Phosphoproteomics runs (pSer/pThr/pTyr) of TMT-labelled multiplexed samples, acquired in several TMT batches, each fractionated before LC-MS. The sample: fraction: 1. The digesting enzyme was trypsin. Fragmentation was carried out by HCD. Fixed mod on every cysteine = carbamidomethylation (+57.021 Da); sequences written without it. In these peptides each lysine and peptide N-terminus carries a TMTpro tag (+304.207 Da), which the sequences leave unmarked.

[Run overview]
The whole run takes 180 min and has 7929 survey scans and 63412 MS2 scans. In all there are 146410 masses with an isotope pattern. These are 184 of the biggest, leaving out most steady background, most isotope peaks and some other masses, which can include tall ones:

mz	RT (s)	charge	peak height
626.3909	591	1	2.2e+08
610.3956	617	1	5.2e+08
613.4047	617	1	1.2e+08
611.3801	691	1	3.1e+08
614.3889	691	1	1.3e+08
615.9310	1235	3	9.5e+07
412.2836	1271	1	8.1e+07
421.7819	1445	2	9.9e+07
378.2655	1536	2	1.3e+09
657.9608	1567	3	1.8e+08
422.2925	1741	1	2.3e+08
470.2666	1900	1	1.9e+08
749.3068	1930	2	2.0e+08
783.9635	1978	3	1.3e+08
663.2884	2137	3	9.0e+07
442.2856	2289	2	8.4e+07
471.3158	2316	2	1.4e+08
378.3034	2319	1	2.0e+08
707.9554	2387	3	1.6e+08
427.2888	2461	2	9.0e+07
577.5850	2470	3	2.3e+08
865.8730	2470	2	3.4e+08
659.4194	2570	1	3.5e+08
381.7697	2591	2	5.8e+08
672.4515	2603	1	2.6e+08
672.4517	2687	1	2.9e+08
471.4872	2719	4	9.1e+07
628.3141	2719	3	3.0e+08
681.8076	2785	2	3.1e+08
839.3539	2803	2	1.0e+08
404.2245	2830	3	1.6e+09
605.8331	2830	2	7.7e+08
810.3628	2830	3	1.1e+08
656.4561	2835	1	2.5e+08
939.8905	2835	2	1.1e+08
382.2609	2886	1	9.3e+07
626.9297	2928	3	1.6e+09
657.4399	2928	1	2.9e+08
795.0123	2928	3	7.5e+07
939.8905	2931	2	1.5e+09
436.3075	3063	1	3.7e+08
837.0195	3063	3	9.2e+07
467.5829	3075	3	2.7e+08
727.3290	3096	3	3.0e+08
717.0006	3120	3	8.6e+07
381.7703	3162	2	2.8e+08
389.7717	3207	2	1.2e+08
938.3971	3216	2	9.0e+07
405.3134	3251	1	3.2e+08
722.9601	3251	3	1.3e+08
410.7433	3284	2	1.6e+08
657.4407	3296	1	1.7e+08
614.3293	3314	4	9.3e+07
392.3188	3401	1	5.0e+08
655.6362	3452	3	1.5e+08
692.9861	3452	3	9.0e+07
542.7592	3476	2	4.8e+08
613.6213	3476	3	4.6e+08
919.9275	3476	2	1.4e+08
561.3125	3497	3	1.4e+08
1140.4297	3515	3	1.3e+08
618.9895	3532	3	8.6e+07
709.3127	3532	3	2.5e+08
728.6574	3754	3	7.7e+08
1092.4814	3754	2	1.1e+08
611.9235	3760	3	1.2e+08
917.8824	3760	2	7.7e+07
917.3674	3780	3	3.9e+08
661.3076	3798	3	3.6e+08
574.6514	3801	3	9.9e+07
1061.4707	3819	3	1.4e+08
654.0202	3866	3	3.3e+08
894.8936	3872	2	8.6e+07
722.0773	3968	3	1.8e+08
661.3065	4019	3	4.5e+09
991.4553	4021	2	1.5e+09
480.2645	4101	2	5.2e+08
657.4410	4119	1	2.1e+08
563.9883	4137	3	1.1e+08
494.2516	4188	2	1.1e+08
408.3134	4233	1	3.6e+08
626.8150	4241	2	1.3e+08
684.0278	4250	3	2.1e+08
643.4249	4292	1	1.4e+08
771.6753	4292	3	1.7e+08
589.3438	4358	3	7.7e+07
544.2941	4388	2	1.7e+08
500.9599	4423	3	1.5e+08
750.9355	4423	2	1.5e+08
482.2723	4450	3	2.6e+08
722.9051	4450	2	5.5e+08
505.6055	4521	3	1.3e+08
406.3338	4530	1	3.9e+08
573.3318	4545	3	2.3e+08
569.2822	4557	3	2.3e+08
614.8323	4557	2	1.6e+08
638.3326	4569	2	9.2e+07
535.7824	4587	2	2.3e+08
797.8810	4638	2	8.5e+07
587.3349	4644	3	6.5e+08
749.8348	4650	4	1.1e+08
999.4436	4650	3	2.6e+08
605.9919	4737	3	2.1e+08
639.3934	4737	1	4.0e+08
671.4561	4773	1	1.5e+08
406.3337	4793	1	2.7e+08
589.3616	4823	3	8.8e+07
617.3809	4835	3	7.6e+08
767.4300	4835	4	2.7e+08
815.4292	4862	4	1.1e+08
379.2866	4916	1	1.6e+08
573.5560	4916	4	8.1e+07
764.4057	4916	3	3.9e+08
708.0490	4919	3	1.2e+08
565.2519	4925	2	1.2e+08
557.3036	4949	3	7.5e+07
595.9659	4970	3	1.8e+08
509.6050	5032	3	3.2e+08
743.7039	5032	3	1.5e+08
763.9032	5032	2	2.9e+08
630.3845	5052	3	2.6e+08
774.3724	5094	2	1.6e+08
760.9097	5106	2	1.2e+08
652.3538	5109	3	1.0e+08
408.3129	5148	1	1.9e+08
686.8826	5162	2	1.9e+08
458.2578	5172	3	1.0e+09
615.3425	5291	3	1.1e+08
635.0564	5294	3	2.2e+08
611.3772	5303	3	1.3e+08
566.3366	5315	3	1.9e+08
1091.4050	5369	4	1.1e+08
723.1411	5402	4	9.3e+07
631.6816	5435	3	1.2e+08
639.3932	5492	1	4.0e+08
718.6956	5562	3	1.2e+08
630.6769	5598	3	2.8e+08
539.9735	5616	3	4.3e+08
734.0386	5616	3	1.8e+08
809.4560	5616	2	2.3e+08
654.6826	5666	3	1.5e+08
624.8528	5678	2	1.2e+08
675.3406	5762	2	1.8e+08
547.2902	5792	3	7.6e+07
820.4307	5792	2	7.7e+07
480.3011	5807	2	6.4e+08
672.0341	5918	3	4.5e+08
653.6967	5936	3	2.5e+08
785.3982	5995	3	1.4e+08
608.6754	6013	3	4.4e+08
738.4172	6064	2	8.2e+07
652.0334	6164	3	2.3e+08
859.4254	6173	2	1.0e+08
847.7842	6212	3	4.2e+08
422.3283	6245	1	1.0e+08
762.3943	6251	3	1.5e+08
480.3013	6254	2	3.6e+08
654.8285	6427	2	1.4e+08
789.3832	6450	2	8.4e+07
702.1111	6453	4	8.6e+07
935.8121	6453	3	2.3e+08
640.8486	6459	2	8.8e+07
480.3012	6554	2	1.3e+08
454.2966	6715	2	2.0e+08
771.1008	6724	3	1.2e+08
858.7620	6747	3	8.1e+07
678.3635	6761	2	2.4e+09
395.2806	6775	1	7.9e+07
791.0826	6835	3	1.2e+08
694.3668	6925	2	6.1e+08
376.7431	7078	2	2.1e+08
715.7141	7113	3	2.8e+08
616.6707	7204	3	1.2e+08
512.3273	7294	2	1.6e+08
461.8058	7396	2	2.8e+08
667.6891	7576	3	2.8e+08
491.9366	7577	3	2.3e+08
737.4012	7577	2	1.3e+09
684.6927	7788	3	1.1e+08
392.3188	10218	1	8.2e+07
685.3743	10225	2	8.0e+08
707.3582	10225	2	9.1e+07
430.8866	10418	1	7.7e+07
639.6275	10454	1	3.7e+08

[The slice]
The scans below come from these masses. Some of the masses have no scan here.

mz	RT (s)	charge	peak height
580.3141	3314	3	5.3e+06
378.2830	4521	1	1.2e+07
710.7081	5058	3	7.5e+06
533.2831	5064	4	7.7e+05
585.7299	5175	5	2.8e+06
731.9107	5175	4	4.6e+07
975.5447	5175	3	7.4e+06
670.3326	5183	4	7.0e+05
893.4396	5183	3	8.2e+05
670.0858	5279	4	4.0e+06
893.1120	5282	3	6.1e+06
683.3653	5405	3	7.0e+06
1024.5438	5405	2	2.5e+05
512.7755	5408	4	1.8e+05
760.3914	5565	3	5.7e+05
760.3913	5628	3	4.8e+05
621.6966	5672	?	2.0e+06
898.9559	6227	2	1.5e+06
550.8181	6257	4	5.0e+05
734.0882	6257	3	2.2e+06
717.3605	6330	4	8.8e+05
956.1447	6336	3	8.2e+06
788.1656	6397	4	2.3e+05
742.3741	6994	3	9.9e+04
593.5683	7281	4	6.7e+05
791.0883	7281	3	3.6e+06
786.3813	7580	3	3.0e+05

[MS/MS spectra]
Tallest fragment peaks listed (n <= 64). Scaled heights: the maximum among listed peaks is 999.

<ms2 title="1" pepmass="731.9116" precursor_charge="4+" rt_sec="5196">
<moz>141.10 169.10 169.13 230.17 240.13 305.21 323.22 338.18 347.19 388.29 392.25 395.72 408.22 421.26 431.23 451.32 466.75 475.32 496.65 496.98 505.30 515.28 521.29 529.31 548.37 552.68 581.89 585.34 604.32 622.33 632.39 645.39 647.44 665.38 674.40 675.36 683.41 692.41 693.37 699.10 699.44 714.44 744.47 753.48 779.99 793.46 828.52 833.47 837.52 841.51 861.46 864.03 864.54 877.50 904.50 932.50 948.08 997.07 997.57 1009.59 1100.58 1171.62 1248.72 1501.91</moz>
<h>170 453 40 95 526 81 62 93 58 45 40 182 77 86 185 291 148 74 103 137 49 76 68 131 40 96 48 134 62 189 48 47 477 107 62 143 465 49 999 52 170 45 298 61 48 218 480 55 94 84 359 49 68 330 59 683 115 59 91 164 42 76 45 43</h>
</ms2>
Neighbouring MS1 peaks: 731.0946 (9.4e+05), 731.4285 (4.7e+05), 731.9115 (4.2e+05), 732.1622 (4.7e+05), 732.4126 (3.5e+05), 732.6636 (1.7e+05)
Fragment ions: 141.10 is int. AP-CO | 169.10 is int. AP | 240.13 is int. APA | 305.21 is intact tag | 392.25 is b1 | 408.22 is int. PAAPA | 451.32 is y1 | 521.29 is b2 | 529.31 is y8^3 | 581.89 is y5-H3PO4^2 | 585.34 is y10^3 | 604.32 is b3-H2O | 622.33 is b3 | 647.44 is y3 | 665.38 is a4 | 675.36 is b4-H2O | 693.37 is b4 | 744.47 is y8-H3PO4^2 | 779.99 is y9-H3PO4^2 | 793.46 is y8^2 | 828.52 is y10-H3PO4^2 | 833.47 is a6 | 861.46 is b6 | 864.03 is y11-H3PO4^2 | 864.54 is y11-H3PO4^2 iso1 | 877.50 is y10^2 | 904.50 is y11-NH3^2 | 932.50 is b7 | 948.08 is y13-H3PO4^2 | 997.07 is y13^2 | 997.57 is y13^2 iso1 | 1100.58 is b9 | 1171.62 is b10
Peptide call: SETAPAAPAAPAPVEKT(ph)PVK - 0.99

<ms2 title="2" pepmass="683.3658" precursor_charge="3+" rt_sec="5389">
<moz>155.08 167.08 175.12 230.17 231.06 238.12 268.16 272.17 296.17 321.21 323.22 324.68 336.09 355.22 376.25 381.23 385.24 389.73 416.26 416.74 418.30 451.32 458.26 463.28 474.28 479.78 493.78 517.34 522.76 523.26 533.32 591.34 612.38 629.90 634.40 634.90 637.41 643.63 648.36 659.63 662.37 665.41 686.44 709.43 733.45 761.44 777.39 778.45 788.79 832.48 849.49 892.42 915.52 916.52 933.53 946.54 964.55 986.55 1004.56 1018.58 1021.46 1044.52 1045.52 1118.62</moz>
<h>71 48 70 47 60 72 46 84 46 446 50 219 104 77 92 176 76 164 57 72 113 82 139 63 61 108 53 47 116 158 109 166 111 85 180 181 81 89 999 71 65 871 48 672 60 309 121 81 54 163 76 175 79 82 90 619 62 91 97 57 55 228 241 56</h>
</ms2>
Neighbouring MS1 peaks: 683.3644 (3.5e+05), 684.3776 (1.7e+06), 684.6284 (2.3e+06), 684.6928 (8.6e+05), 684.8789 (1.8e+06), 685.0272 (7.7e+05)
Fragment ions: 175.12 is y1 | 336.09 is int. PAS(ph) | 355.22 is y6^2 | 376.25 is b1 | 389.73 is y7-H3PO4^2 | 416.26 is y3 | 463.28 is b2 | 522.76 is y9^2 | 591.34 is b3 | 612.38 is y5 | 648.36 is b4 | 709.43 is y6 | 733.45 is a5 | 761.44 is b5 | 778.45 is y7-H3PO4 | 832.48 is b6 | 849.49 is y8-H3PO4 | 915.52 is b7-H2O | 916.52 is b7-H2O iso1 | 933.53 is b7 | 946.54 is y9-H3PO4 | 986.55 is b8-H2O | 1004.56 is b8 | 1044.52 is y9 | 1045.52 is y9 iso1 | 1118.62 is y11-H3PO4
Peptide call: ASQGLATAPAS(ph)PPVLQR - 0.99

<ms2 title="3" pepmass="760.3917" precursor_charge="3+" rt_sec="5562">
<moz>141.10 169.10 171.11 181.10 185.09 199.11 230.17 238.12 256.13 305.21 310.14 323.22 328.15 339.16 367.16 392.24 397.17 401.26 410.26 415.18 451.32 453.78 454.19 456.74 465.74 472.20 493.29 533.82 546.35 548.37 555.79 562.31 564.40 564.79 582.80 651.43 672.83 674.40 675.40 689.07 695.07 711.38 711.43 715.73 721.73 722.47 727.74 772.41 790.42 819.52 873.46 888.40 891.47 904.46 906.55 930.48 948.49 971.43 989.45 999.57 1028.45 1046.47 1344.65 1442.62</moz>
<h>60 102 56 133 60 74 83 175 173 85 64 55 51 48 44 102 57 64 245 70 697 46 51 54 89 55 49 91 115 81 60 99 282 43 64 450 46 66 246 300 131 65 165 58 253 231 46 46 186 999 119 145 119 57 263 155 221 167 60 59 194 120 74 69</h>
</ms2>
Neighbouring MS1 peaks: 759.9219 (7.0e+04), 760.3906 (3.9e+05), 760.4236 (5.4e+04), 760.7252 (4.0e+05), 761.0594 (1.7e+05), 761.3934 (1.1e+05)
Fragment ions: 141.10 is int. PA-CO | 169.10 is int. PA | 171.11 is int. PT-CO | 181.10 is int. PT-H2O | 185.09 is int. SP | 199.11 is int. PT | 238.12 is int. TGP-H2O | 256.13 is int. TGP | 305.21 is intact tag | 310.14 is int. PTE-H2O | 328.15 is int. PTE | 392.24 is b1 | 401.26 is y5-H2O^2 | 410.26 is y5^2 | 415.18 is int. PTES | 451.32 is y1 | 453.78 is y6^2 | 493.29 is b2 | 562.31 is b3-H3PO4 | 564.40 is y2 | 651.43 is y3 | 675.40 is b4-H3PO4 | 722.47 is y4 | 727.74 is precursor-H3PO4^3 | 790.42 is b5-H3PO4 | 819.52 is y5 | 888.40 is b5 | 891.47 is b6-H3PO4 | 906.55 is y6 | 948.49 is b7-H3PO4 | 971.43 is b6-H2O | 989.45 is b6 | 1028.45 is b7-H2O | 1046.47 is b7 | 1442.62 is b11-H2O
Peptide call: STS(ph)IDTGPTESPASLK - 0.95

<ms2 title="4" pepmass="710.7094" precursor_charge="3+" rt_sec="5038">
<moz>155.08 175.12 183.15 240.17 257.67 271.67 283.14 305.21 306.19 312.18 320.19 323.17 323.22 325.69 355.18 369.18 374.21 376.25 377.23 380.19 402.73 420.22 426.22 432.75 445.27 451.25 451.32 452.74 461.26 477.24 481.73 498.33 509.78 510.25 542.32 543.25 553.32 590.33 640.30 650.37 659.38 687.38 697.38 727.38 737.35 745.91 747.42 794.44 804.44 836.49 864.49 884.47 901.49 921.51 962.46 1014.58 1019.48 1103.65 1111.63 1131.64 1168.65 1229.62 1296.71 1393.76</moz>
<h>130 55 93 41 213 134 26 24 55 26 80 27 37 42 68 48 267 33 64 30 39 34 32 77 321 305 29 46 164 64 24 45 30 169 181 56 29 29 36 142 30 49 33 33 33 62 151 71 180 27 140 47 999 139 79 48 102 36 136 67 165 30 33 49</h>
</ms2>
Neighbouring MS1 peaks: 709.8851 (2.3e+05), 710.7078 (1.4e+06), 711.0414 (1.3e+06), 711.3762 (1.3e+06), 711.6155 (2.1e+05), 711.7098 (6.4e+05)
Fragment ions: 155.08 is int. GP | 175.12 is y1 | 283.14 is int. PQG | 305.21 is intact tag | 312.18 is y2 | 323.17 is int. PPQ | 325.69 is y6^2 | 374.21 is y7^2 | 376.25 is b1 | 380.19 is int. PPQG | 402.73 is y8^2 | 420.22 is int. PPPQ | 445.27 is b2-H3PO4 | 451.25 is y9^2 | 477.24 is int. PPPQG | 542.32 is b3-H3PO4 | 543.25 is b2 | 553.32 is y5 | 590.33 is int. PPQGPL | 640.30 is b3 | 650.37 is y6 | 697.38 is y14^2 | 737.35 is b4 | 745.91 is y15^2 | 747.42 is y7 | 794.44 is y16^2 | 804.44 is y8 | 864.49 is b6-H3PO4 | 884.47 is y9-NH3 | 901.49 is y9 | 921.51 is b7-H3PO4 | 962.46 is b6 | 1014.58 is y10 | 1019.48 is b7 | 1111.63 is y11 | 1131.64 is b9-H3PO4 | 1168.65 is y12 | 1229.62 is b9 | 1296.71 is y13 | 1393.76 is y14
Peptide call: AS(ph)PPPQGPLPGPPGALHR - 0.98

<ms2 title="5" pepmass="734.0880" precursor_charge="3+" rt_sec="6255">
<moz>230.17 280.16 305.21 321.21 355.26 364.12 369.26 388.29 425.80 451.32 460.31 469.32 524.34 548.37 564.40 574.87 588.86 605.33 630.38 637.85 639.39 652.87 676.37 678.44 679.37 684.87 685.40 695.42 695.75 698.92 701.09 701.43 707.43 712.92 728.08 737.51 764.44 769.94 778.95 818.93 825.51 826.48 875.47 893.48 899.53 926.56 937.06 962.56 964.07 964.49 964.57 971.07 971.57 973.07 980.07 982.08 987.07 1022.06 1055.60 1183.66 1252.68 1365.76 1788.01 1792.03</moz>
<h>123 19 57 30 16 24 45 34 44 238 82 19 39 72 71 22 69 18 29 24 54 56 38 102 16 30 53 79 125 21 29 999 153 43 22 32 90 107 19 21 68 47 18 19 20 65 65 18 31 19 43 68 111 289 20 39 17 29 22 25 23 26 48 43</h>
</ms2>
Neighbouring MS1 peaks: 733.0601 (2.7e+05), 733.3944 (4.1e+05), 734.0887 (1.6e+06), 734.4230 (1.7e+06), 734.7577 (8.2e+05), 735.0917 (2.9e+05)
Fragment ions: 305.21 is intact tag | 369.26 is b1^2 | 425.80 is b2^2 | 451.32 is y1 | 460.31 is b3-H3PO4^2 | 524.34 is b4-H3PO4^2 | 564.40 is y2 | 588.86 is b5-H3PO4^2 | 637.85 is b5^2 | 639.39 is b6-H3PO4^2 | 678.44 is y3 | 679.37 is b6-H2O^2 | 701.43 is precursor-H3PO4^3 | 712.92 is b7-H3PO4^2 | 728.08 is precursor-H2O^3 | 737.51 is b1 | 769.94 is b8-H3PO4^2 | 818.93 is b8^2 | 825.51 is y4 | 826.48 is b9-H3PO4^2 | 875.47 is b9^2 | 926.56 is y5 | 1055.60 is y6 | 1183.66 is y7 | 1252.68 is y8-H3PO4 | 1365.76 is y9-H3PO4
Peptide call: KLS(ph)QETFNIK - 0.99

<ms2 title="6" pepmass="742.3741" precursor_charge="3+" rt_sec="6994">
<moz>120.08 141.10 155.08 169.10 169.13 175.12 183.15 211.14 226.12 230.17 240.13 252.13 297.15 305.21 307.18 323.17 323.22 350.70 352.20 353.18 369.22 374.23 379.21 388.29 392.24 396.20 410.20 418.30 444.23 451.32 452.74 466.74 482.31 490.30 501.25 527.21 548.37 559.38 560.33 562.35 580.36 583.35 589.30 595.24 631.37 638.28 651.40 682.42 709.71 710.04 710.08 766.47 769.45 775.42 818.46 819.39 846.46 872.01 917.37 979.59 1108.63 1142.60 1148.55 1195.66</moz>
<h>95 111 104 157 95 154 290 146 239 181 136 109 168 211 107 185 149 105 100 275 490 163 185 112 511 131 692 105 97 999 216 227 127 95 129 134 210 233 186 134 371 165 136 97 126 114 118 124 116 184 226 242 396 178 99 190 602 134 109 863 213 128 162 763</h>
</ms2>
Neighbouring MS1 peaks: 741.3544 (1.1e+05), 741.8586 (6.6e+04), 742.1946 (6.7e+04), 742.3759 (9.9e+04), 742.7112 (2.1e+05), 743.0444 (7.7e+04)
Fragment ions: 175.12 is y1 | 305.21 is intact tag | 352.20 is y3-NH3 | 369.22 is y3 | 392.24 is b1 | 482.31 is y4 | 490.30 is y9^2 | 583.35 is y5 | 638.28 is b3-H2O | 682.42 is y6 | 709.71 is precursor-H3PO4^3 | 710.04 is precursor-H3PO4^3 iso1 | 769.45 is y7 | 819.39 is b5-H3PO4 | 917.37 is b5 | 979.59 is y9 | 1108.63 is y10 | 1148.55 is b8-H3PO4 | 1195.66 is y11
Peptide call: SPS(ph)M(ox)NISEPISVTLPPR - 0.50; S(ph)PSM(ox)NISEPISVTLPPR - 0.50
Same sequence; the site is what is uncertain.

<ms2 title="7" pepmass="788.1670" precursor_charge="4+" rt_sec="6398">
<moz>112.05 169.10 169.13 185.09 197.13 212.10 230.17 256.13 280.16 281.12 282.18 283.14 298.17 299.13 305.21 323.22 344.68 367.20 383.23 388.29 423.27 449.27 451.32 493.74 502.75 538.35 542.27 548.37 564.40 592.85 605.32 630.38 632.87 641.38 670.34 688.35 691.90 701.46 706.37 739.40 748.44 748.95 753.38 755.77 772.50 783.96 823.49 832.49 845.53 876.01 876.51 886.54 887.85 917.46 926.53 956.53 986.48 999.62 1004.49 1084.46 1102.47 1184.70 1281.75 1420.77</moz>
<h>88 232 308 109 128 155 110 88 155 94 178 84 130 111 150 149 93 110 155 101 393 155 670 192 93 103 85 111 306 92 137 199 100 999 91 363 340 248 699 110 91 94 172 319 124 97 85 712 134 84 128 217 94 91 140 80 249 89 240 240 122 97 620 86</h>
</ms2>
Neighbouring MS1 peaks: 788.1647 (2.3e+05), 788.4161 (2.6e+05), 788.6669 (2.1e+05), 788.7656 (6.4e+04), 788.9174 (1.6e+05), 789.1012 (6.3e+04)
Fragment ions: 169.10 is int. PA | 169.13 is int. PV-CO | 185.09 is int. SP | 197.13 is int. PV | 212.10 is int. PN | 256.13 is int. SPA | 280.16 is int. PVT-H2O | 281.12 is int. PNS-H2O | 282.18 is int. PAL | 283.14 is int. PGQ | 298.17 is int. PVT | 299.13 is int. PNS | 305.21 is intact tag | 383.23 is int. PALT | 449.27 is b2 | 451.32 is y1 | 564.40 is y2 | 592.85 is y8^2 | 605.32 is b4-H3PO4 | 632.87 is y9-NH3^2 | 641.38 is y9^2 | 691.90 is y10^2 | 701.46 is y3 | 706.37 is b5-H3PO4 | 748.44 is y11^2 | 748.95 is y11^2 iso1 | 772.50 is y4 | 783.96 is y12^2 | 823.49 is y13-H2O^2 | 832.49 is y13^2 | 876.01 is y14^2 | 876.51 is y14^2 iso1 | 886.54 is y5 | 917.46 is b7-H3PO4 | 926.53 is y15^2 | 999.62 is y6 | 1004.49 is b8-H3PO4 | 1084.46 is b8-H2O | 1102.47 is b8 | 1184.70 is y8 | 1281.75 is y9
Peptide call: GSSS(ph)TPNSPVTSPALTPGQINAHLK - 0.35; GSS(ph)STPNSPVTSPALTPGQINAHLK - 0.30; GSSST(ph)PNSPVTSPALTPGQINAHLK - 0.30
Same sequence; the site is what is uncertain.

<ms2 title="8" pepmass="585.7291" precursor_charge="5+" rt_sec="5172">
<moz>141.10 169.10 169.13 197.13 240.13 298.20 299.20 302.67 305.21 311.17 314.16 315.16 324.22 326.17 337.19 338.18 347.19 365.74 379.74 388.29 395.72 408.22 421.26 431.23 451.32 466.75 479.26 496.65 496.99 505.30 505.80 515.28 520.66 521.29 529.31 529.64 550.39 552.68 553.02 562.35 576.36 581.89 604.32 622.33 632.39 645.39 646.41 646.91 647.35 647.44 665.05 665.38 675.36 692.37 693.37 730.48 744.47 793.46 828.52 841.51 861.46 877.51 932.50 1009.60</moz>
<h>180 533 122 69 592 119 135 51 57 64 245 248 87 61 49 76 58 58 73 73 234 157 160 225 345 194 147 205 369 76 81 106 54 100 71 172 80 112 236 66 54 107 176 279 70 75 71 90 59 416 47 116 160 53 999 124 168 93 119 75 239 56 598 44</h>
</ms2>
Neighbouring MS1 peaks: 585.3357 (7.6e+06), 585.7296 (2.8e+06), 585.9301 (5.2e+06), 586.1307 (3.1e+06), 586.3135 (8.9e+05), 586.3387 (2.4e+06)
The same neutral mass as scan 1, at another charge and at about the same time. Shared peaks include scan 1's b4, b6, b7, y1, y3, y8^2, y8^3 and y10^2.
Fragment ions: 141.10 is int. AP-CO | 169.10 is int. AP | 169.13 is int. PV-CO | 197.13 is int. PV | 240.13 is int. APA | 305.21 is intact tag | 311.17 is int. APAA | 324.22 is y3^2 | 326.17 is int. PVE | 337.19 is int. PAAP | 365.74 is y4-H3PO4^2 | 408.22 is int. PAAPA | 451.32 is y1 | 479.26 is int. PAAPAA | 521.29 is b2 | 529.31 is y8^3 | 550.39 is y2 | 562.35 is int. EK | 581.89 is y5-H3PO4^2 | 604.32 is b3-H2O | 622.33 is b3 | 646.41 is y6-H3PO4^2 | 646.91 is y6-H3PO4^2 iso1 | 647.44 is y3 | 665.05 is y13^3 | 665.38 is a4 | 675.36 is b4-H2O | 693.37 is b4 | 730.48 is y4-H3PO4 | 744.47 is y8-H3PO4^2 | 793.46 is y8^2 | 828.52 is y10-H3PO4^2 | 861.46 is b6 | 877.51 is y10^2 | 932.50 is b7
Peptide call: SETAPAAPAAPAPVEKT(ph)PVK - 0.99

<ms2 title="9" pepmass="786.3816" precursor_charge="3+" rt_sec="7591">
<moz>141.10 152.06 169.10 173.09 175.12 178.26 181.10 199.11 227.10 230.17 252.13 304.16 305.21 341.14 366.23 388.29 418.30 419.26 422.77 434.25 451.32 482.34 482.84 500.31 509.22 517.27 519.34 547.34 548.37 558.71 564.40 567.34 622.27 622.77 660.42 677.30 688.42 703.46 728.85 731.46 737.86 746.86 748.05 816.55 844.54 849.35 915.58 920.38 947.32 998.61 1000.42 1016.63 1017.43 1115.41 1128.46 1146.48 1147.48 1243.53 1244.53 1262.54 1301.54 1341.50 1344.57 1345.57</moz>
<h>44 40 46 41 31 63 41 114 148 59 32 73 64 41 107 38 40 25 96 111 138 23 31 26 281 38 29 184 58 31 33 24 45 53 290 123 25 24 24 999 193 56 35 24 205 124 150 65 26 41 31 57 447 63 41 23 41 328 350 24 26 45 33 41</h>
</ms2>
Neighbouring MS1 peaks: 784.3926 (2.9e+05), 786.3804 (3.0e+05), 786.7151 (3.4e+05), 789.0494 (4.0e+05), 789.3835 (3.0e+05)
Fragment ions: 141.10 is int. PA-CO | 169.10 is int. PA | 173.09 is int. AT | 175.12 is y1 | 181.10 is int. TP-H2O | 199.11 is int. TP | 227.10 is int. PE | 305.21 is intact tag | 341.14 is int. PAGD | 434.25 is b1 | 509.22 is y10-H3PO4^2 | 517.27 is y5-H3PO4 | 519.34 is a2 | 547.34 is b2 | 622.27 is y12-H3PO4^2 | 622.77 is y12-H3PO4^2 iso1 | 660.42 is b3 | 677.30 is y6-H3PO4 | 703.46 is a4 | 731.46 is b4 | 816.55 is a5 | 844.54 is b5 | 849.35 is y8-H3PO4 | 915.58 is b6 | 920.38 is y9-H3PO4 | 947.32 is y8 | 998.61 is b7-H2O | 1016.63 is b7 | 1017.43 is y10-H3PO4 | 1115.41 is y10 | 1146.48 is y11-H3PO4 | 1243.53 is y12-H3PO4 | 1244.53 is y12-H3PO4 iso1 | 1341.50 is y12 | 1344.57 is y13-H3PO4 | 1345.57 is y13-H3PO4 iso1
Peptide call: ELLALATPEPAGDCS(ph)SVSR - 0.40; ELLALATPEPAGDCSS(ph)VSR - 0.35; ELLALATPEPAGDCSSVS(ph)R - 0.20
Same sequence; the site is what is uncertain.

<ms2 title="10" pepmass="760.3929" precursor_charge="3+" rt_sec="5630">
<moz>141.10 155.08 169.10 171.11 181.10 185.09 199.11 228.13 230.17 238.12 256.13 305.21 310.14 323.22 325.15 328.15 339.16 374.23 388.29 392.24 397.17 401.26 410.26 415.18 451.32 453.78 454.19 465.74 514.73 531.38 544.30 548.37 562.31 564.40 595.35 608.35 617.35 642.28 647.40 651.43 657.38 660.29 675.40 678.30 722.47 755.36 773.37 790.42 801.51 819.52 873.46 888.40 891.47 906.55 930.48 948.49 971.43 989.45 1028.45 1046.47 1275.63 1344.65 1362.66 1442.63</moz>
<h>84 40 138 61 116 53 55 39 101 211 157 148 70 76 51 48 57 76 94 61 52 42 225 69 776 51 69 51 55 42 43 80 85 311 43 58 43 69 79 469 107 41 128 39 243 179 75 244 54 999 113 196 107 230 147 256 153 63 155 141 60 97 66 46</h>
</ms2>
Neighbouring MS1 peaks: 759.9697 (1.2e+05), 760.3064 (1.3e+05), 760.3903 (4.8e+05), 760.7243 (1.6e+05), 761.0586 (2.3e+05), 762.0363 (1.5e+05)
Same precursor as scan 3. A modification may sit on another residue here, which would move the fragments between the two sites. The peaks in common include that scan's y1, y2, y3, y4, y5, y5^2, y6 and y6^2.
Fragment ions: 141.10 is int. PA-CO | 155.08 is int. GP | 169.10 is int. PA | 171.11 is int. PT-CO | 181.10 is int. PT-H2O | 185.09 is int. SP | 199.11 is int. PT | 238.12 is int. TGP-H2O | 256.13 is int. TGP | 305.21 is intact tag | 310.14 is int. PTE-H2O | 328.15 is int. PTE | 392.24 is b1 | 401.26 is y5-H2O^2 | 410.26 is y5^2 | 415.18 is int. PTES | 451.32 is y1 | 453.78 is y6^2 | 562.31 is b3-H3PO4 | 564.40 is y2 | 608.35 is y9-H2O^2 | 617.35 is y9^2 | 642.28 is b3-H2O | 651.43 is y3 | 660.29 is b3 | 675.40 is b4-H3PO4 | 722.47 is y4 | 755.36 is b4-H2O | 773.37 is b4 | 790.42 is b5-H3PO4 | 801.51 is y5-H2O | 819.52 is y5 | 888.40 is b5 | 891.47 is b6-H3PO4 | 906.55 is y6 | 948.49 is b7-H3PO4 | 971.43 is b6-H2O | 989.45 is b6 | 1028.45 is b7-H2O | 1046.47 is b7 | 1275.63 is b10-H3PO4 | 1362.66 is b11-H3PO4 | 1442.63 is b11-H2O
Peptide call: ST(ph)SIDTGPTESPASLK - 0.65; S(ph)TSIDTGPTESPASLK - 0.25; STS(ph)IDTGPTESPASLK - 0.10
Same sequence; the site is what is uncertain.

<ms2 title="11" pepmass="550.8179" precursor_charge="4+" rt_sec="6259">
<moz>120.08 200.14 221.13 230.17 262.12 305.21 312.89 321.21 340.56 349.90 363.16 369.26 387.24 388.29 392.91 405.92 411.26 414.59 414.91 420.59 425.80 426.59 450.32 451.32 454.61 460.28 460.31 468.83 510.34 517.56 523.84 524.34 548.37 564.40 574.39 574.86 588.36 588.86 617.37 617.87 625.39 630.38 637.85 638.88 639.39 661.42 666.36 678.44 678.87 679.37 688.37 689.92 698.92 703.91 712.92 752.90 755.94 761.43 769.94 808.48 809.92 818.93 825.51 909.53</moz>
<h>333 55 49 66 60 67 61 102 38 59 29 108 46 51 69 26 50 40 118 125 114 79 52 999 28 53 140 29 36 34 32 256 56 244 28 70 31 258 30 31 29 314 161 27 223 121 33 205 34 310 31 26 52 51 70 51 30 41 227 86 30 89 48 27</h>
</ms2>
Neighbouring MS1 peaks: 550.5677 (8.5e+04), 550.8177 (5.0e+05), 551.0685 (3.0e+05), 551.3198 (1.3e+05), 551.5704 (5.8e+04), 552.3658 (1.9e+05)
The same neutral mass as scan 5, in a different charge state and at about the same time. The peaks in common include that scan's b1^2, b2^2, b5^2, b8^2, y1, y2, y3 and y4.
Fragment ions: 120.08 is Imm-F | 262.12 is int. FN | 305.21 is intact tag | 363.16 is int. TFN | 369.26 is b1^2 | 425.80 is b2^2 | 451.32 is y1 | 460.31 is b3-H3PO4^2 | 524.34 is b4-H3PO4^2 | 564.40 is y2 | 588.86 is b5-H3PO4^2 | 637.85 is b5^2 | 639.39 is b6-H3PO4^2 | 661.42 is y3-NH3 | 678.44 is y3 | 679.37 is b6-H2O^2 | 688.37 is b6^2 | 712.92 is b7-H3PO4^2 | 752.90 is b7-H2O^2 | 769.94 is b8-H3PO4^2 | 808.48 is y4-NH3 | 809.92 is b8-H2O^2 | 818.93 is b8^2 | 825.51 is y4 | 909.53 is y5-NH3
Peptide call: KLS(ph)QETFNIK - 0.99

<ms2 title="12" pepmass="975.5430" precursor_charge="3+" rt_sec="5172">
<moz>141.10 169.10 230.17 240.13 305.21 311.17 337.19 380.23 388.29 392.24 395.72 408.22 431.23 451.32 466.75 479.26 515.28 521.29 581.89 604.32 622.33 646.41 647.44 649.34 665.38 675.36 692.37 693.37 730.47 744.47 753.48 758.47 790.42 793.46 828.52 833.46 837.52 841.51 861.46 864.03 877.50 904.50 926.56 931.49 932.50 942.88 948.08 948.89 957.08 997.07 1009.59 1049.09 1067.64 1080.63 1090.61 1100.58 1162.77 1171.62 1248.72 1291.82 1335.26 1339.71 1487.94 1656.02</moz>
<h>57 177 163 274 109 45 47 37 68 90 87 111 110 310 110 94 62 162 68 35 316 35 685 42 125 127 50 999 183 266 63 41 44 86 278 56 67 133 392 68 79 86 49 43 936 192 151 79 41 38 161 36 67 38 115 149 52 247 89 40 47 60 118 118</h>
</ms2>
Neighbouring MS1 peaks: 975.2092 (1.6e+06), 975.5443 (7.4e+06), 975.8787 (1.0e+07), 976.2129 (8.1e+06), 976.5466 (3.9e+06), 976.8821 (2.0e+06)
The same neutral mass as scan 8, in a different charge state and at about the same time. Recurring here: that scan's b3, b4, b6, b7, y1, y3, y8^2 and y10^2.
Fragment ions: 141.10 is int. AP-CO | 169.10 is int. AP | 240.13 is int. APA | 305.21 is intact tag | 311.17 is int. APAA | 337.19 is int. PAAP | 392.24 is b1 | 408.22 is int. PAAPA | 451.32 is y1 | 479.26 is int. PAAPAA | 521.29 is b2 | 581.89 is y5-H3PO4^2 | 604.32 is b3-H2O | 622.33 is b3 | 646.41 is y6-H3PO4^2 | 647.44 is y3 | 665.38 is a4 | 675.36 is b4-H2O | 693.37 is b4 | 730.47 is y4-H3PO4 | 744.47 is y8-H3PO4^2 | 758.47 is int. PVEK | 790.42 is b5 | 793.46 is y8^2 | 828.52 is y10-H3PO4^2 | 833.46 is a6 | 861.46 is b6 | 864.03 is y11-H3PO4^2 | 877.50 is y10^2 | 904.50 is y11-NH3^2 | 926.56 is int. PAPVEK | 932.50 is b7 | 942.88 is precursor-H3PO4^3 | 948.08 is y13-H3PO4^2 | 997.07 is y13^2 | 1049.09 is b16^2 | 1067.64 is y16-H3PO4^2 | 1090.61 is b17-H3PO4^2 | 1100.58 is b9 | 1162.77 is y5-H3PO4 | 1171.62 is b10 | 1291.82 is y6-H3PO4 | 1339.71 is b12 | 1487.94 is y8-H3PO4 | 1656.02 is y10-H3PO4
Peptide call: SETAPAAPAAPAPVEKT(ph)PVK - 0.99

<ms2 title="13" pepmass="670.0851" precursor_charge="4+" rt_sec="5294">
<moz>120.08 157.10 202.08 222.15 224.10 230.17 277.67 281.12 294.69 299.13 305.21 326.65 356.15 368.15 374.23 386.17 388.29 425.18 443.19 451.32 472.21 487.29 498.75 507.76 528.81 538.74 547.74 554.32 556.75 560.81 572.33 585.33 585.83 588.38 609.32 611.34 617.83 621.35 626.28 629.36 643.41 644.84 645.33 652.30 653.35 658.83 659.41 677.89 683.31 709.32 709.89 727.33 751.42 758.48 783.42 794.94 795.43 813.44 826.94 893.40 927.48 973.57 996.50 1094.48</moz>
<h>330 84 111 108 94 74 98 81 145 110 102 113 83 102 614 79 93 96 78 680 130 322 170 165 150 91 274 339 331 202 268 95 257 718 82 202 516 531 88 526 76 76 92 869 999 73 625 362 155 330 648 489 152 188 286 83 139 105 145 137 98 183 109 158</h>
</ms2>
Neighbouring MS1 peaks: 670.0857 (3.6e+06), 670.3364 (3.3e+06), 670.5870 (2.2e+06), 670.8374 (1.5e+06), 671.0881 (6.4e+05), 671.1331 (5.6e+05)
Fragment ions: 120.08 is Imm-F | 202.08 is int. SN | 281.12 is int. PSN-H2O | 294.69 is y2^2 | 299.13 is int. PSN | 305.21 is intact tag | 356.15 is int. GPSN | 386.17 is int. PSNS | 451.32 is y1 | 472.21 is b1 | 487.29 is y7^2 | 528.81 is y8-CH4SO^2 | 560.81 is y8^2 | 572.33 is b3-H3PO4 | 585.83 is y9-CH4SO^2 | 588.38 is y2 | 609.32 is y9-NH3^2 | 617.83 is y9^2 | 621.35 is y10-CH4SO^2 | 629.36 is b4-H3PO4 | 644.84 is y10-NH3^2 | 645.33 is y10-NH3^2 iso1 | 652.30 is b3-H2O | 653.35 is y10^2 | 659.41 is y3 | 677.89 is y11-CH4SO^2 | 709.32 is b4-H2O | 709.89 is y11^2 | 727.33 is b4 | 751.42 is y12-CH4SO^2 | 758.48 is y4 | 783.42 is y12^2 | 794.94 is y13-CH4SO^2 | 795.43 is y13-CH4SO^2 iso1 | 813.44 is b6-H3PO4 | 826.94 is y13^2 | 893.40 is b6-H2O | 927.48 is y15^2 | 973.57 is y7 | 1094.48 is b8-H2O
Peptide call: S(ph)PTGPSNSFLANM(ox)GGTVAHK - 0.99

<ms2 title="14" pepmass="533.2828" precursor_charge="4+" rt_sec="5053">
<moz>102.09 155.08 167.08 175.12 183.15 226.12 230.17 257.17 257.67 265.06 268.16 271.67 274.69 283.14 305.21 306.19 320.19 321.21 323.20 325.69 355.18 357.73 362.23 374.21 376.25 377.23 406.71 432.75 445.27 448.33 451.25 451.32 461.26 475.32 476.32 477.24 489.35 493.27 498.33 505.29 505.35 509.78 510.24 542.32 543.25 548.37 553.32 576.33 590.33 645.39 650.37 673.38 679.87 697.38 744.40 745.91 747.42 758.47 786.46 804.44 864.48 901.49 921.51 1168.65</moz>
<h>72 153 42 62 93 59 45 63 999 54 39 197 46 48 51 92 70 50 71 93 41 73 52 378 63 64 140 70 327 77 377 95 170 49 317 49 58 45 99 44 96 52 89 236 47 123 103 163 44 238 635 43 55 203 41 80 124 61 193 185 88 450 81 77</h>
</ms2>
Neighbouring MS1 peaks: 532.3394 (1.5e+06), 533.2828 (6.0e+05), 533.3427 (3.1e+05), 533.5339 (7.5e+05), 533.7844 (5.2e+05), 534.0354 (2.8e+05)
The same neutral mass as scan 4, at another charge and at about the same time. Shared peaks include that scan's y7, y7^2, y8, y9, y9^2, y12, y14^2 and y15^2.
Fragment ions: 155.08 is int. GP | 175.12 is y1 | 226.12 is int. PQ | 265.06 is int. S(ph)P | 268.16 is int. GPL | 283.14 is int. PQG | 305.21 is intact tag | 325.69 is y6^2 | 374.21 is y7^2 | 376.25 is b1 | 445.27 is b2-H3PO4 | 451.25 is y9^2 | 477.24 is int. PPPQG | 493.27 is int. PQGPL | 542.32 is b3-H3PO4 | 543.25 is b2 | 553.32 is y5 | 590.33 is int. PPQGPL | 650.37 is y6 | 697.38 is y14^2 | 745.91 is y15^2 | 747.42 is y7 | 804.44 is y8 | 864.48 is b6-H3PO4 | 901.49 is y9 | 921.51 is b7-H3PO4 | 1168.65 is y12
Peptide call: AS(ph)PPPQGPLPGPPGALHR - 0.99

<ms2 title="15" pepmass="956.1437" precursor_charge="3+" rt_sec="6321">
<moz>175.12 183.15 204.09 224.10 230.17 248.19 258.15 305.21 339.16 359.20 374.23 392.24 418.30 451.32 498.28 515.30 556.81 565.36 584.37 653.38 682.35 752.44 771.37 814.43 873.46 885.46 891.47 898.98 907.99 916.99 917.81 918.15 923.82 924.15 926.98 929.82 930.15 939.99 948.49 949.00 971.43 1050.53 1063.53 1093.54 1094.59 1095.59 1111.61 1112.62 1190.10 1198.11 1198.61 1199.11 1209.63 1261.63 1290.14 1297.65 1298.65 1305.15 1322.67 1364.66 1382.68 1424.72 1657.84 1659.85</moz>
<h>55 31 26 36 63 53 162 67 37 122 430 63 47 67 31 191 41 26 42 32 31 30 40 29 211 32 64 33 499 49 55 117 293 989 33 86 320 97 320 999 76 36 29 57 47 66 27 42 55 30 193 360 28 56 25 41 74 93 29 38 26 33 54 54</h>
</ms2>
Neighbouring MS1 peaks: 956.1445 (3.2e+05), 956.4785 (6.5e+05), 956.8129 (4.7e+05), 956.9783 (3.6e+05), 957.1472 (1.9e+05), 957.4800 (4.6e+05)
Fragment ions: 175.12 is y1 | 258.15 is y4^2 | 305.21 is intact tag | 359.20 is y3 | 498.28 is y4-NH3 | 515.30 is y4 | 584.37 is b3-H3PO4 | 682.35 is b3 | 771.37 is y7-NH3 | 873.46 is b6-H3PO4 | 939.99 is y18-NH3^2 | 948.49 is y18^2 | 971.43 is b6 | 1094.59 is y10-NH3 | 1111.61 is y10 | 1198.11 is y23^2 | 1322.67 is y12-NH3 | 1657.84 is b14-H3PO4
Peptide call: S(ph)PISSDPTASVTNNPILSADRPSR - 0.85

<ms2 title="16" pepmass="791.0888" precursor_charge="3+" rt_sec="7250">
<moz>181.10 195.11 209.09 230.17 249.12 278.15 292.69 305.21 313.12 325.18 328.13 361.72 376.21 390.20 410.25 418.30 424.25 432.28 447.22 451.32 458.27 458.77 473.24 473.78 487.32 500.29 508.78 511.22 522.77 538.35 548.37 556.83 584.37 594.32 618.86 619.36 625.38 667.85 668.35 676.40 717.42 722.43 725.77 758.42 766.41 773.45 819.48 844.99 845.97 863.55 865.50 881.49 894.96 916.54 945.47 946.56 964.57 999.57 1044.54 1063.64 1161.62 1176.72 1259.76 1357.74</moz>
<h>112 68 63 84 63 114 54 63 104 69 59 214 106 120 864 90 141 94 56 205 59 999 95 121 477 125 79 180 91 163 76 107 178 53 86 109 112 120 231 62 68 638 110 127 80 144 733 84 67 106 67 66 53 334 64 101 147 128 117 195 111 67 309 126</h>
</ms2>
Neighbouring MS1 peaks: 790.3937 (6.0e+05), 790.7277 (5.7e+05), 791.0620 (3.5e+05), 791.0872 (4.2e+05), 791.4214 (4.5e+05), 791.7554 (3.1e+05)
Fragment ions: 195.11 is int. PP | 305.21 is intact tag | 361.72 is y4^2 | 410.25 is y5^2 | 418.30 is b1 | 451.32 is y1 | 458.77 is y6^2 | 487.32 is b2-H3PO4 | 500.29 is y7-H3PO4^2 | 538.35 is y2 | 556.83 is y8-H3PO4^2 | 584.37 is b3-H3PO4 | 625.38 is y3 | 722.43 is y4 | 758.42 is precursor-H3PO4^3 | 819.48 is y5 | 844.99 is y14-H3PO4^2 | 865.50 is b6-H3PO4 | 916.54 is y6 | 945.47 is b6-H2O | 964.57 is b7-H3PO4 | 999.57 is y7-H3PO4 | 1044.54 is b7-H2O | 1063.64 is b8-H3PO4 | 1161.62 is b8 | 1176.72 is b9-H3PO4 | 1357.74 is b10-H3PO4
Peptide call: IS(ph)PPPSVVLT(ph)PPPSSK - 0.99

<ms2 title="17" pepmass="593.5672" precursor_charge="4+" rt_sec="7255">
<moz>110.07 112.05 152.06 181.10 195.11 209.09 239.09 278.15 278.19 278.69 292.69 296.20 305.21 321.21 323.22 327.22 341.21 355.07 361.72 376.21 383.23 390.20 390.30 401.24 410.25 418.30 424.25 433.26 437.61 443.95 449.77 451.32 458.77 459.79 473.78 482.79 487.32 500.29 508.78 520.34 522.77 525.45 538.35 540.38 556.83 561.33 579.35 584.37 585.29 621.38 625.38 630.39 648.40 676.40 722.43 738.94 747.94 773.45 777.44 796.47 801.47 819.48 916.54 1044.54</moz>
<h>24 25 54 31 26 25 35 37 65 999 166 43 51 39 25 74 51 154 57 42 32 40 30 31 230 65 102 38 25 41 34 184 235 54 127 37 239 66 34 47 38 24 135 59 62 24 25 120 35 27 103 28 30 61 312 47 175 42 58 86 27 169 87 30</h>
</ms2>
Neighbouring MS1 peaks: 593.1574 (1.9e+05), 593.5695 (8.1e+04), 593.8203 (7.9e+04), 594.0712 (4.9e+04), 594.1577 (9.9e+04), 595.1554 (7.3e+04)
Same neutral mass as scan 16, at another charge and at about the same time. The peaks in common include that scan's y2, y3, y4, y4^2, y5, y5^2, y6 and y6^2.
Fragment ions: 195.11 is int. PP | 305.21 is intact tag | 361.72 is y4^2 | 383.23 is int. PSVV | 390.30 is a1 | 401.24 is y5-H2O^2 | 410.25 is y5^2 | 418.30 is b1 | 449.77 is y6-H2O^2 | 451.32 is y1 | 458.77 is y6^2 | 487.32 is b2-H3PO4 | 500.29 is y7-H3PO4^2 | 520.34 is y2-H2O | 538.35 is y2 | 556.83 is y8-H3PO4^2 | 584.37 is b3-H3PO4 | 585.29 is b2 | 625.38 is y3 | 722.43 is y4 | 747.94 is y12-H3PO4^2 | 796.47 is y13-H3PO4^2 | 801.47 is y5-H2O | 819.48 is y5 | 916.54 is y6 | 1044.54 is b7-H2O
Peptide call: IS(ph)PPPSVVLT(ph)PPPSSK - 0.98

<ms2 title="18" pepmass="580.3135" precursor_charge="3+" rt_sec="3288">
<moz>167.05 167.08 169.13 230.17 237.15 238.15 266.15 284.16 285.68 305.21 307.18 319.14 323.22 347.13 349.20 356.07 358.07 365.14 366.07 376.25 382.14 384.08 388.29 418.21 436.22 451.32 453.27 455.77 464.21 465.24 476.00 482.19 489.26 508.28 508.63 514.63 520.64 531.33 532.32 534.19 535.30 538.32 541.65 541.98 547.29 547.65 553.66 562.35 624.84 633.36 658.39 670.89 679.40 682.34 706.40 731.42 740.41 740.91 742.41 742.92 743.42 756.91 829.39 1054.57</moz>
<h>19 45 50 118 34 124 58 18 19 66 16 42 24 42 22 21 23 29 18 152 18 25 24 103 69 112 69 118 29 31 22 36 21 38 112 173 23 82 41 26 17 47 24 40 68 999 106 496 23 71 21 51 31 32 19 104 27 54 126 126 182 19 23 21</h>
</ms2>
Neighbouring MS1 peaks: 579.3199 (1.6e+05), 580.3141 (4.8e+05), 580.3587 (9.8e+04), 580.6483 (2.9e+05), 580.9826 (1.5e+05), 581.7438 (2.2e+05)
Fragment ions: 284.16 is y3-H3PO4 | 305.21 is intact tag | 376.25 is b1 | 382.14 is y3 | 455.77 is b6^2 | 535.30 is int. PPPSR | 547.65 is precursor-H3PO4^3 | 633.36 is y12-H3PO4^2 | 670.89 is b10-NH3^2 | 679.40 is b10^2 | 682.34 is y12^2 | 731.42 is y7-H3PO4 | 829.39 is y7
Peptide call: APPPSRPPPRPS(ph)V - 0.30

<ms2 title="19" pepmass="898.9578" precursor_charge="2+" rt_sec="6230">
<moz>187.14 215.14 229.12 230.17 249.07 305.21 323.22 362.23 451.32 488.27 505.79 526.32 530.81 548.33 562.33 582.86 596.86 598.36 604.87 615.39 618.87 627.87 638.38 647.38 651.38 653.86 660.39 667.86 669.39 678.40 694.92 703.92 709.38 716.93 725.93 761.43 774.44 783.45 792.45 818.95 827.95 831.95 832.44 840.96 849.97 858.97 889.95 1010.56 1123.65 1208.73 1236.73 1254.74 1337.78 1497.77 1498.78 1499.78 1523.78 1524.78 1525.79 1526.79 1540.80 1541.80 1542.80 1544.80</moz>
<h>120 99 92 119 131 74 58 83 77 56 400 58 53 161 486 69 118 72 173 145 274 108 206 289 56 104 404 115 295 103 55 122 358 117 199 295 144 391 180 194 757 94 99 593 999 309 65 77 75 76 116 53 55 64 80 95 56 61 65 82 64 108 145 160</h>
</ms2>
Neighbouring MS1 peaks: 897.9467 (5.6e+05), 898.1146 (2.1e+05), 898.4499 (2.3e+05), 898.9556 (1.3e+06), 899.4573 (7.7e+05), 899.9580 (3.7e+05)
Fragment ions: none made
Peptide call: no reliable match

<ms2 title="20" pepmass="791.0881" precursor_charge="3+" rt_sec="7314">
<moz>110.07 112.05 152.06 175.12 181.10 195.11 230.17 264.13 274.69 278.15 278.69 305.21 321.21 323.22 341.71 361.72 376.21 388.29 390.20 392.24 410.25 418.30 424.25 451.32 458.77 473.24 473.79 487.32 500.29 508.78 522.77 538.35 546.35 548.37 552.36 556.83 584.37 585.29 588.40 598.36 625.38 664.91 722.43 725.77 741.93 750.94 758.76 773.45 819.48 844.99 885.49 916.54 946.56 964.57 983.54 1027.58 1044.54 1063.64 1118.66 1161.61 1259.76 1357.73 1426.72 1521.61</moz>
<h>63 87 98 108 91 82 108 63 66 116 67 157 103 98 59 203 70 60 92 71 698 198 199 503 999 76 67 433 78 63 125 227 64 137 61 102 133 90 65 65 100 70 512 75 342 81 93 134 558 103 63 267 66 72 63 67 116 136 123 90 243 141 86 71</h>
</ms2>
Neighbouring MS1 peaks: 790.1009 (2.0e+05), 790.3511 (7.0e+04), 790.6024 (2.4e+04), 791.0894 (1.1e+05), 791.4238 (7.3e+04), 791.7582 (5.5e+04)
Same precursor as scan 16. Recurring here: scan 16's y2, y3, y4, y4^2, y5, y5^2, y6 and y6^2.
Fragment ions: 195.11 is int. PP | 305.21 is intact tag | 361.72 is y4^2 | 410.25 is y5^2 | 418.30 is b1 | 451.32 is y1 | 458.77 is y6^2 | 487.32 is b2-H3PO4 | 500.29 is y7-H3PO4^2 | 538.35 is y2 | 556.83 is y8-H3PO4^2 | 584.37 is b3-H3PO4 | 585.29 is b2 | 625.38 is y3 | 722.43 is y4 | 819.48 is y5 | 844.99 is y14-H3PO4^2 | 916.54 is y6 | 964.57 is b7-H3PO4 | 1044.54 is b7-H2O | 1063.64 is b8-H3PO4 | 1161.61 is b8 | 1357.73 is b10-H3PO4
Peptide call: IS(ph)PPPSVVLT(ph)PPPSSK - 0.98

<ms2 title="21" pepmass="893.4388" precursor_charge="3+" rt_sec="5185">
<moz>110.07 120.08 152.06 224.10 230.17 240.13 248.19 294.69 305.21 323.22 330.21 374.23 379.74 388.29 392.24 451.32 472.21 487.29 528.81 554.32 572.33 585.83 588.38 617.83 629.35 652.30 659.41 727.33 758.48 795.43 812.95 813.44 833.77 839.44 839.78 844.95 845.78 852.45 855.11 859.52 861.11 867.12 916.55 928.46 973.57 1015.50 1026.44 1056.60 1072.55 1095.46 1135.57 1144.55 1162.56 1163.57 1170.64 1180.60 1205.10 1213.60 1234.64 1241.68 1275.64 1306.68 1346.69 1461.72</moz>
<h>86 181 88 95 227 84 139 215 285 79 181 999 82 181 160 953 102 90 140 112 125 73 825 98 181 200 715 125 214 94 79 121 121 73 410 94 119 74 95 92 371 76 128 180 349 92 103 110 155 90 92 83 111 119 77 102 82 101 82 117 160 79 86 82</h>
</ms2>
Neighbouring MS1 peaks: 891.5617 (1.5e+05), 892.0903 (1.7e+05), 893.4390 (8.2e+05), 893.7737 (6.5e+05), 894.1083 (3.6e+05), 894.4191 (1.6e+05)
Against scan 13, the neutral mass is about 0.98 Da heavier. Recurring here: that scan's y1, y2, y2^2, y3, y4, y7, y7^2 and y9^2.
Fragment ions: 110.07 is Imm-H | 120.08 is Imm-F | 294.69 is y2^2 | 305.21 is intact tag | 330.21 is y3^2 | 379.74 is y4^2 | 392.24 is b1 | 451.32 is y1 | 487.29 is y7^2 | 572.33 is b3-H2O | 585.83 is y9-CH4SO^2 | 588.38 is y2 | 617.83 is y9^2 | 629.35 is b4-H2O | 659.41 is y3 | 758.48 is y4 | 813.44 is b6-H3PO4 | 859.52 is y5 | 916.55 is y6 | 928.46 is b7-H3PO4 | 973.57 is y7 | 1015.50 is b8-H3PO4 | 1026.44 is b7 | 1056.60 is y8-CH4SO | 1095.46 is b8-H2O | 1162.56 is b9-H3PO4 | 1163.57 is b9-H3PO4 iso1 | 1170.64 is y9-CH4SO | 1234.64 is y9 | 1241.68 is y10-CH4SO | 1275.64 is b10-H3PO4 | 1346.69 is b11-H3PO4
Peptide call: SPTGPS(ph)N(deam)SFLANM(ox)GGTVAHK - 0.90

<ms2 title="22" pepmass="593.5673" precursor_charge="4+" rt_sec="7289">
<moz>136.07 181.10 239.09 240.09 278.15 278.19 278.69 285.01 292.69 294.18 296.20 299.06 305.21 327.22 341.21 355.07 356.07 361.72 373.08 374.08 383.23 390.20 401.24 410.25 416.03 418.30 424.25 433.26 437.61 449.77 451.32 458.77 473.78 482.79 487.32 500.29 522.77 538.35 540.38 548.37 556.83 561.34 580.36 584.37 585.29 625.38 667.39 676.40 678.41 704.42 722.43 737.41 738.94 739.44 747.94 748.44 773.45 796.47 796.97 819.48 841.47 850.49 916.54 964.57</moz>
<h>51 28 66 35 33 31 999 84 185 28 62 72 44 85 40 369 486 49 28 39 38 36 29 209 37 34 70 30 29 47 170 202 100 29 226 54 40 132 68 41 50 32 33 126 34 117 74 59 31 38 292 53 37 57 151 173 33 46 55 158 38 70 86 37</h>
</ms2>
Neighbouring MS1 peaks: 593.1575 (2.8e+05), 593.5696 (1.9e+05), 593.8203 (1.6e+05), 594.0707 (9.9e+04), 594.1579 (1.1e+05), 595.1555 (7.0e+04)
Same precursor as scan 17. The peaks in common include scan 17's y2, y3, y4, y4^2, y5, y5^2, y6 and y6^2.
Fragment ions: 305.21 is intact tag | 361.72 is y4^2 | 383.23 is int. PSVV | 401.24 is y5-H2O^2 | 410.25 is y5^2 | 418.30 is b1 | 449.77 is y6-H2O^2 | 451.32 is y1 | 458.77 is y6^2 | 487.32 is b2-H3PO4 | 500.29 is y7-H3PO4^2 | 538.35 is y2 | 556.83 is y8-H3PO4^2 | 584.37 is b3-H3PO4 | 585.29 is b2 | 625.38 is y3 | 704.42 is y4-H2O | 722.43 is y4 | 747.94 is y12-H3PO4^2 | 748.44 is y12-H3PO4^2 iso1 | 796.47 is y13-H3PO4^2 | 796.97 is y13-H3PO4^2 iso1 | 819.48 is y5 | 916.54 is y6 | 964.57 is b7-H3PO4
Peptide call: IS(ph)PPPSVVLT(ph)PPPSSK - 0.99

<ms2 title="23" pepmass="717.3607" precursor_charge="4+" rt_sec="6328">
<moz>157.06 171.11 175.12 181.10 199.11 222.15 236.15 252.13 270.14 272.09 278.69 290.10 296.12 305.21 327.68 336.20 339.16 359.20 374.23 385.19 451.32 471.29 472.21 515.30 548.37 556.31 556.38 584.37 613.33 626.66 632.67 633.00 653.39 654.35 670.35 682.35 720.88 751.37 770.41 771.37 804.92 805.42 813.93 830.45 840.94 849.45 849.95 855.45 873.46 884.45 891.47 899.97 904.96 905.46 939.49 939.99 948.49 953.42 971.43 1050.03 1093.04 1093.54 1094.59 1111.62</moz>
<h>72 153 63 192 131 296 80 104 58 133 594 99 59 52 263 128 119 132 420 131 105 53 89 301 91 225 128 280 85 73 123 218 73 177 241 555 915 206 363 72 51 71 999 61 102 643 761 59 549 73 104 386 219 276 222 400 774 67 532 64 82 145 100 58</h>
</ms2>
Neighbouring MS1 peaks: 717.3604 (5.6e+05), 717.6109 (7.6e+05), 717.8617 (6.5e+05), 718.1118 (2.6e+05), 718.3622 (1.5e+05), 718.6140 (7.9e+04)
The same neutral mass as scan 15, in a different charge state and at about the same time. The peaks in common include scan 15's b3, b6, y1, y3, y4, y10 and y18^2.
Fragment ions: 171.11 is int. PT-CO | 175.12 is y1 | 181.10 is int. PT-H2O | 199.11 is int. PT | 252.13 is int. PTA-H2O | 270.14 is int. PTA | 272.09 is int. SSD-H2O | 290.10 is int. SSD | 305.21 is intact tag | 359.20 is y3 | 471.29 is b2-H3PO4 | 472.21 is b1 | 515.30 is y4 | 556.31 is y10^2 | 584.37 is b3-H3PO4 | 613.33 is y11^2 | 632.67 is y18^3 | 633.00 is y18^3 iso1 | 654.35 is a3 | 670.35 is y12^2 | 682.35 is b3 | 720.88 is y13^2 | 751.37 is b4-H2O | 770.41 is y14^2 | 771.37 is y7-NH3 | 804.92 is y15-H2O^2 | 805.42 is y15-NH3^2 | 813.93 is y15^2 | 840.94 is y16-NH3^2 | 849.45 is y16^2 | 849.95 is y16^2 iso1 | 873.46 is b6-H3PO4 | 884.45 is y8-NH3 | 899.97 is y17^2 | 939.49 is y18-H2O^2 | 939.99 is y18-NH3^2 | 948.49 is y18^2 | 953.42 is b6-H2O | 971.43 is b6 | 1093.04 is y21^2 | 1093.54 is y21^2 iso1 | 1094.59 is y10-NH3 | 1111.62 is y10
Peptide call: S(ph)PISSDPTASVTNNPILSADRPSR - 0.99

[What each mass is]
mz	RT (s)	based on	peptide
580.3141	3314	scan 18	APPPSRPPPRPS(ph)V (only a guess)
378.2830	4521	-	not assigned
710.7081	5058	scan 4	AS(ph)PPPQGPLPGPPGALHR
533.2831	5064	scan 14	AS(ph)PPPQGPLPGPPGALHR
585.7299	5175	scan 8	SETAPAAPAAPAPVEKT(ph)PVK
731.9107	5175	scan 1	SETAPAAPAAPAPVEKT(ph)PVK
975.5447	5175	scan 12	SETAPAAPAAPAPVEKT(ph)PVK
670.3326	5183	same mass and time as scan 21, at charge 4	SPTGPS(ph)N(deam)SFLANM(ox)GGTVAHK
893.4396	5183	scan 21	SPTGPS(ph)N(deam)SFLANM(ox)GGTVAHK
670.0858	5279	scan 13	S(ph)PTGPSNSFLANM(ox)GGTVAHK
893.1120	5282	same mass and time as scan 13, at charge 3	S(ph)PTGPSNSFLANM(ox)GGTVAHK
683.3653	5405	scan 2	ASQGLATAPAS(ph)PPVLQR
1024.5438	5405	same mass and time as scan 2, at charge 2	ASQGLATAPAS(ph)PPVLQR
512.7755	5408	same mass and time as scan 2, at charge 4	ASQGLATAPAS(ph)PPVLQR
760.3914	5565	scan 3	STS(ph)IDTGPTESPASLK
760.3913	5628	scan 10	ST(ph)SIDTGPTESPASLK (site uncertain)
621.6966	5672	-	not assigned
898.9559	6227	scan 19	not assigned
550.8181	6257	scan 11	KLS(ph)QETFNIK
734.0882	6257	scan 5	KLS(ph)QETFNIK
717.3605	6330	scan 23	S(ph)PISSDPTASVTNNPILSADRPSR
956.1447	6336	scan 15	S(ph)PISSDPTASVTNNPILSADRPSR
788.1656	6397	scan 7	GSSS(ph)TPNSPVTSPALTPGQINAHLK (site uncertain)
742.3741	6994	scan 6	SPS(ph)M(ox)NISEPISVTLPPR (site uncertain)
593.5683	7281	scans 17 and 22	IS(ph)PPPSVVLT(ph)PPPSSK
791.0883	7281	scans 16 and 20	IS(ph)PPPSVVLT(ph)PPPSSK
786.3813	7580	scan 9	ELLALATPEPAGDCS(ph)SVSR (site uncertain)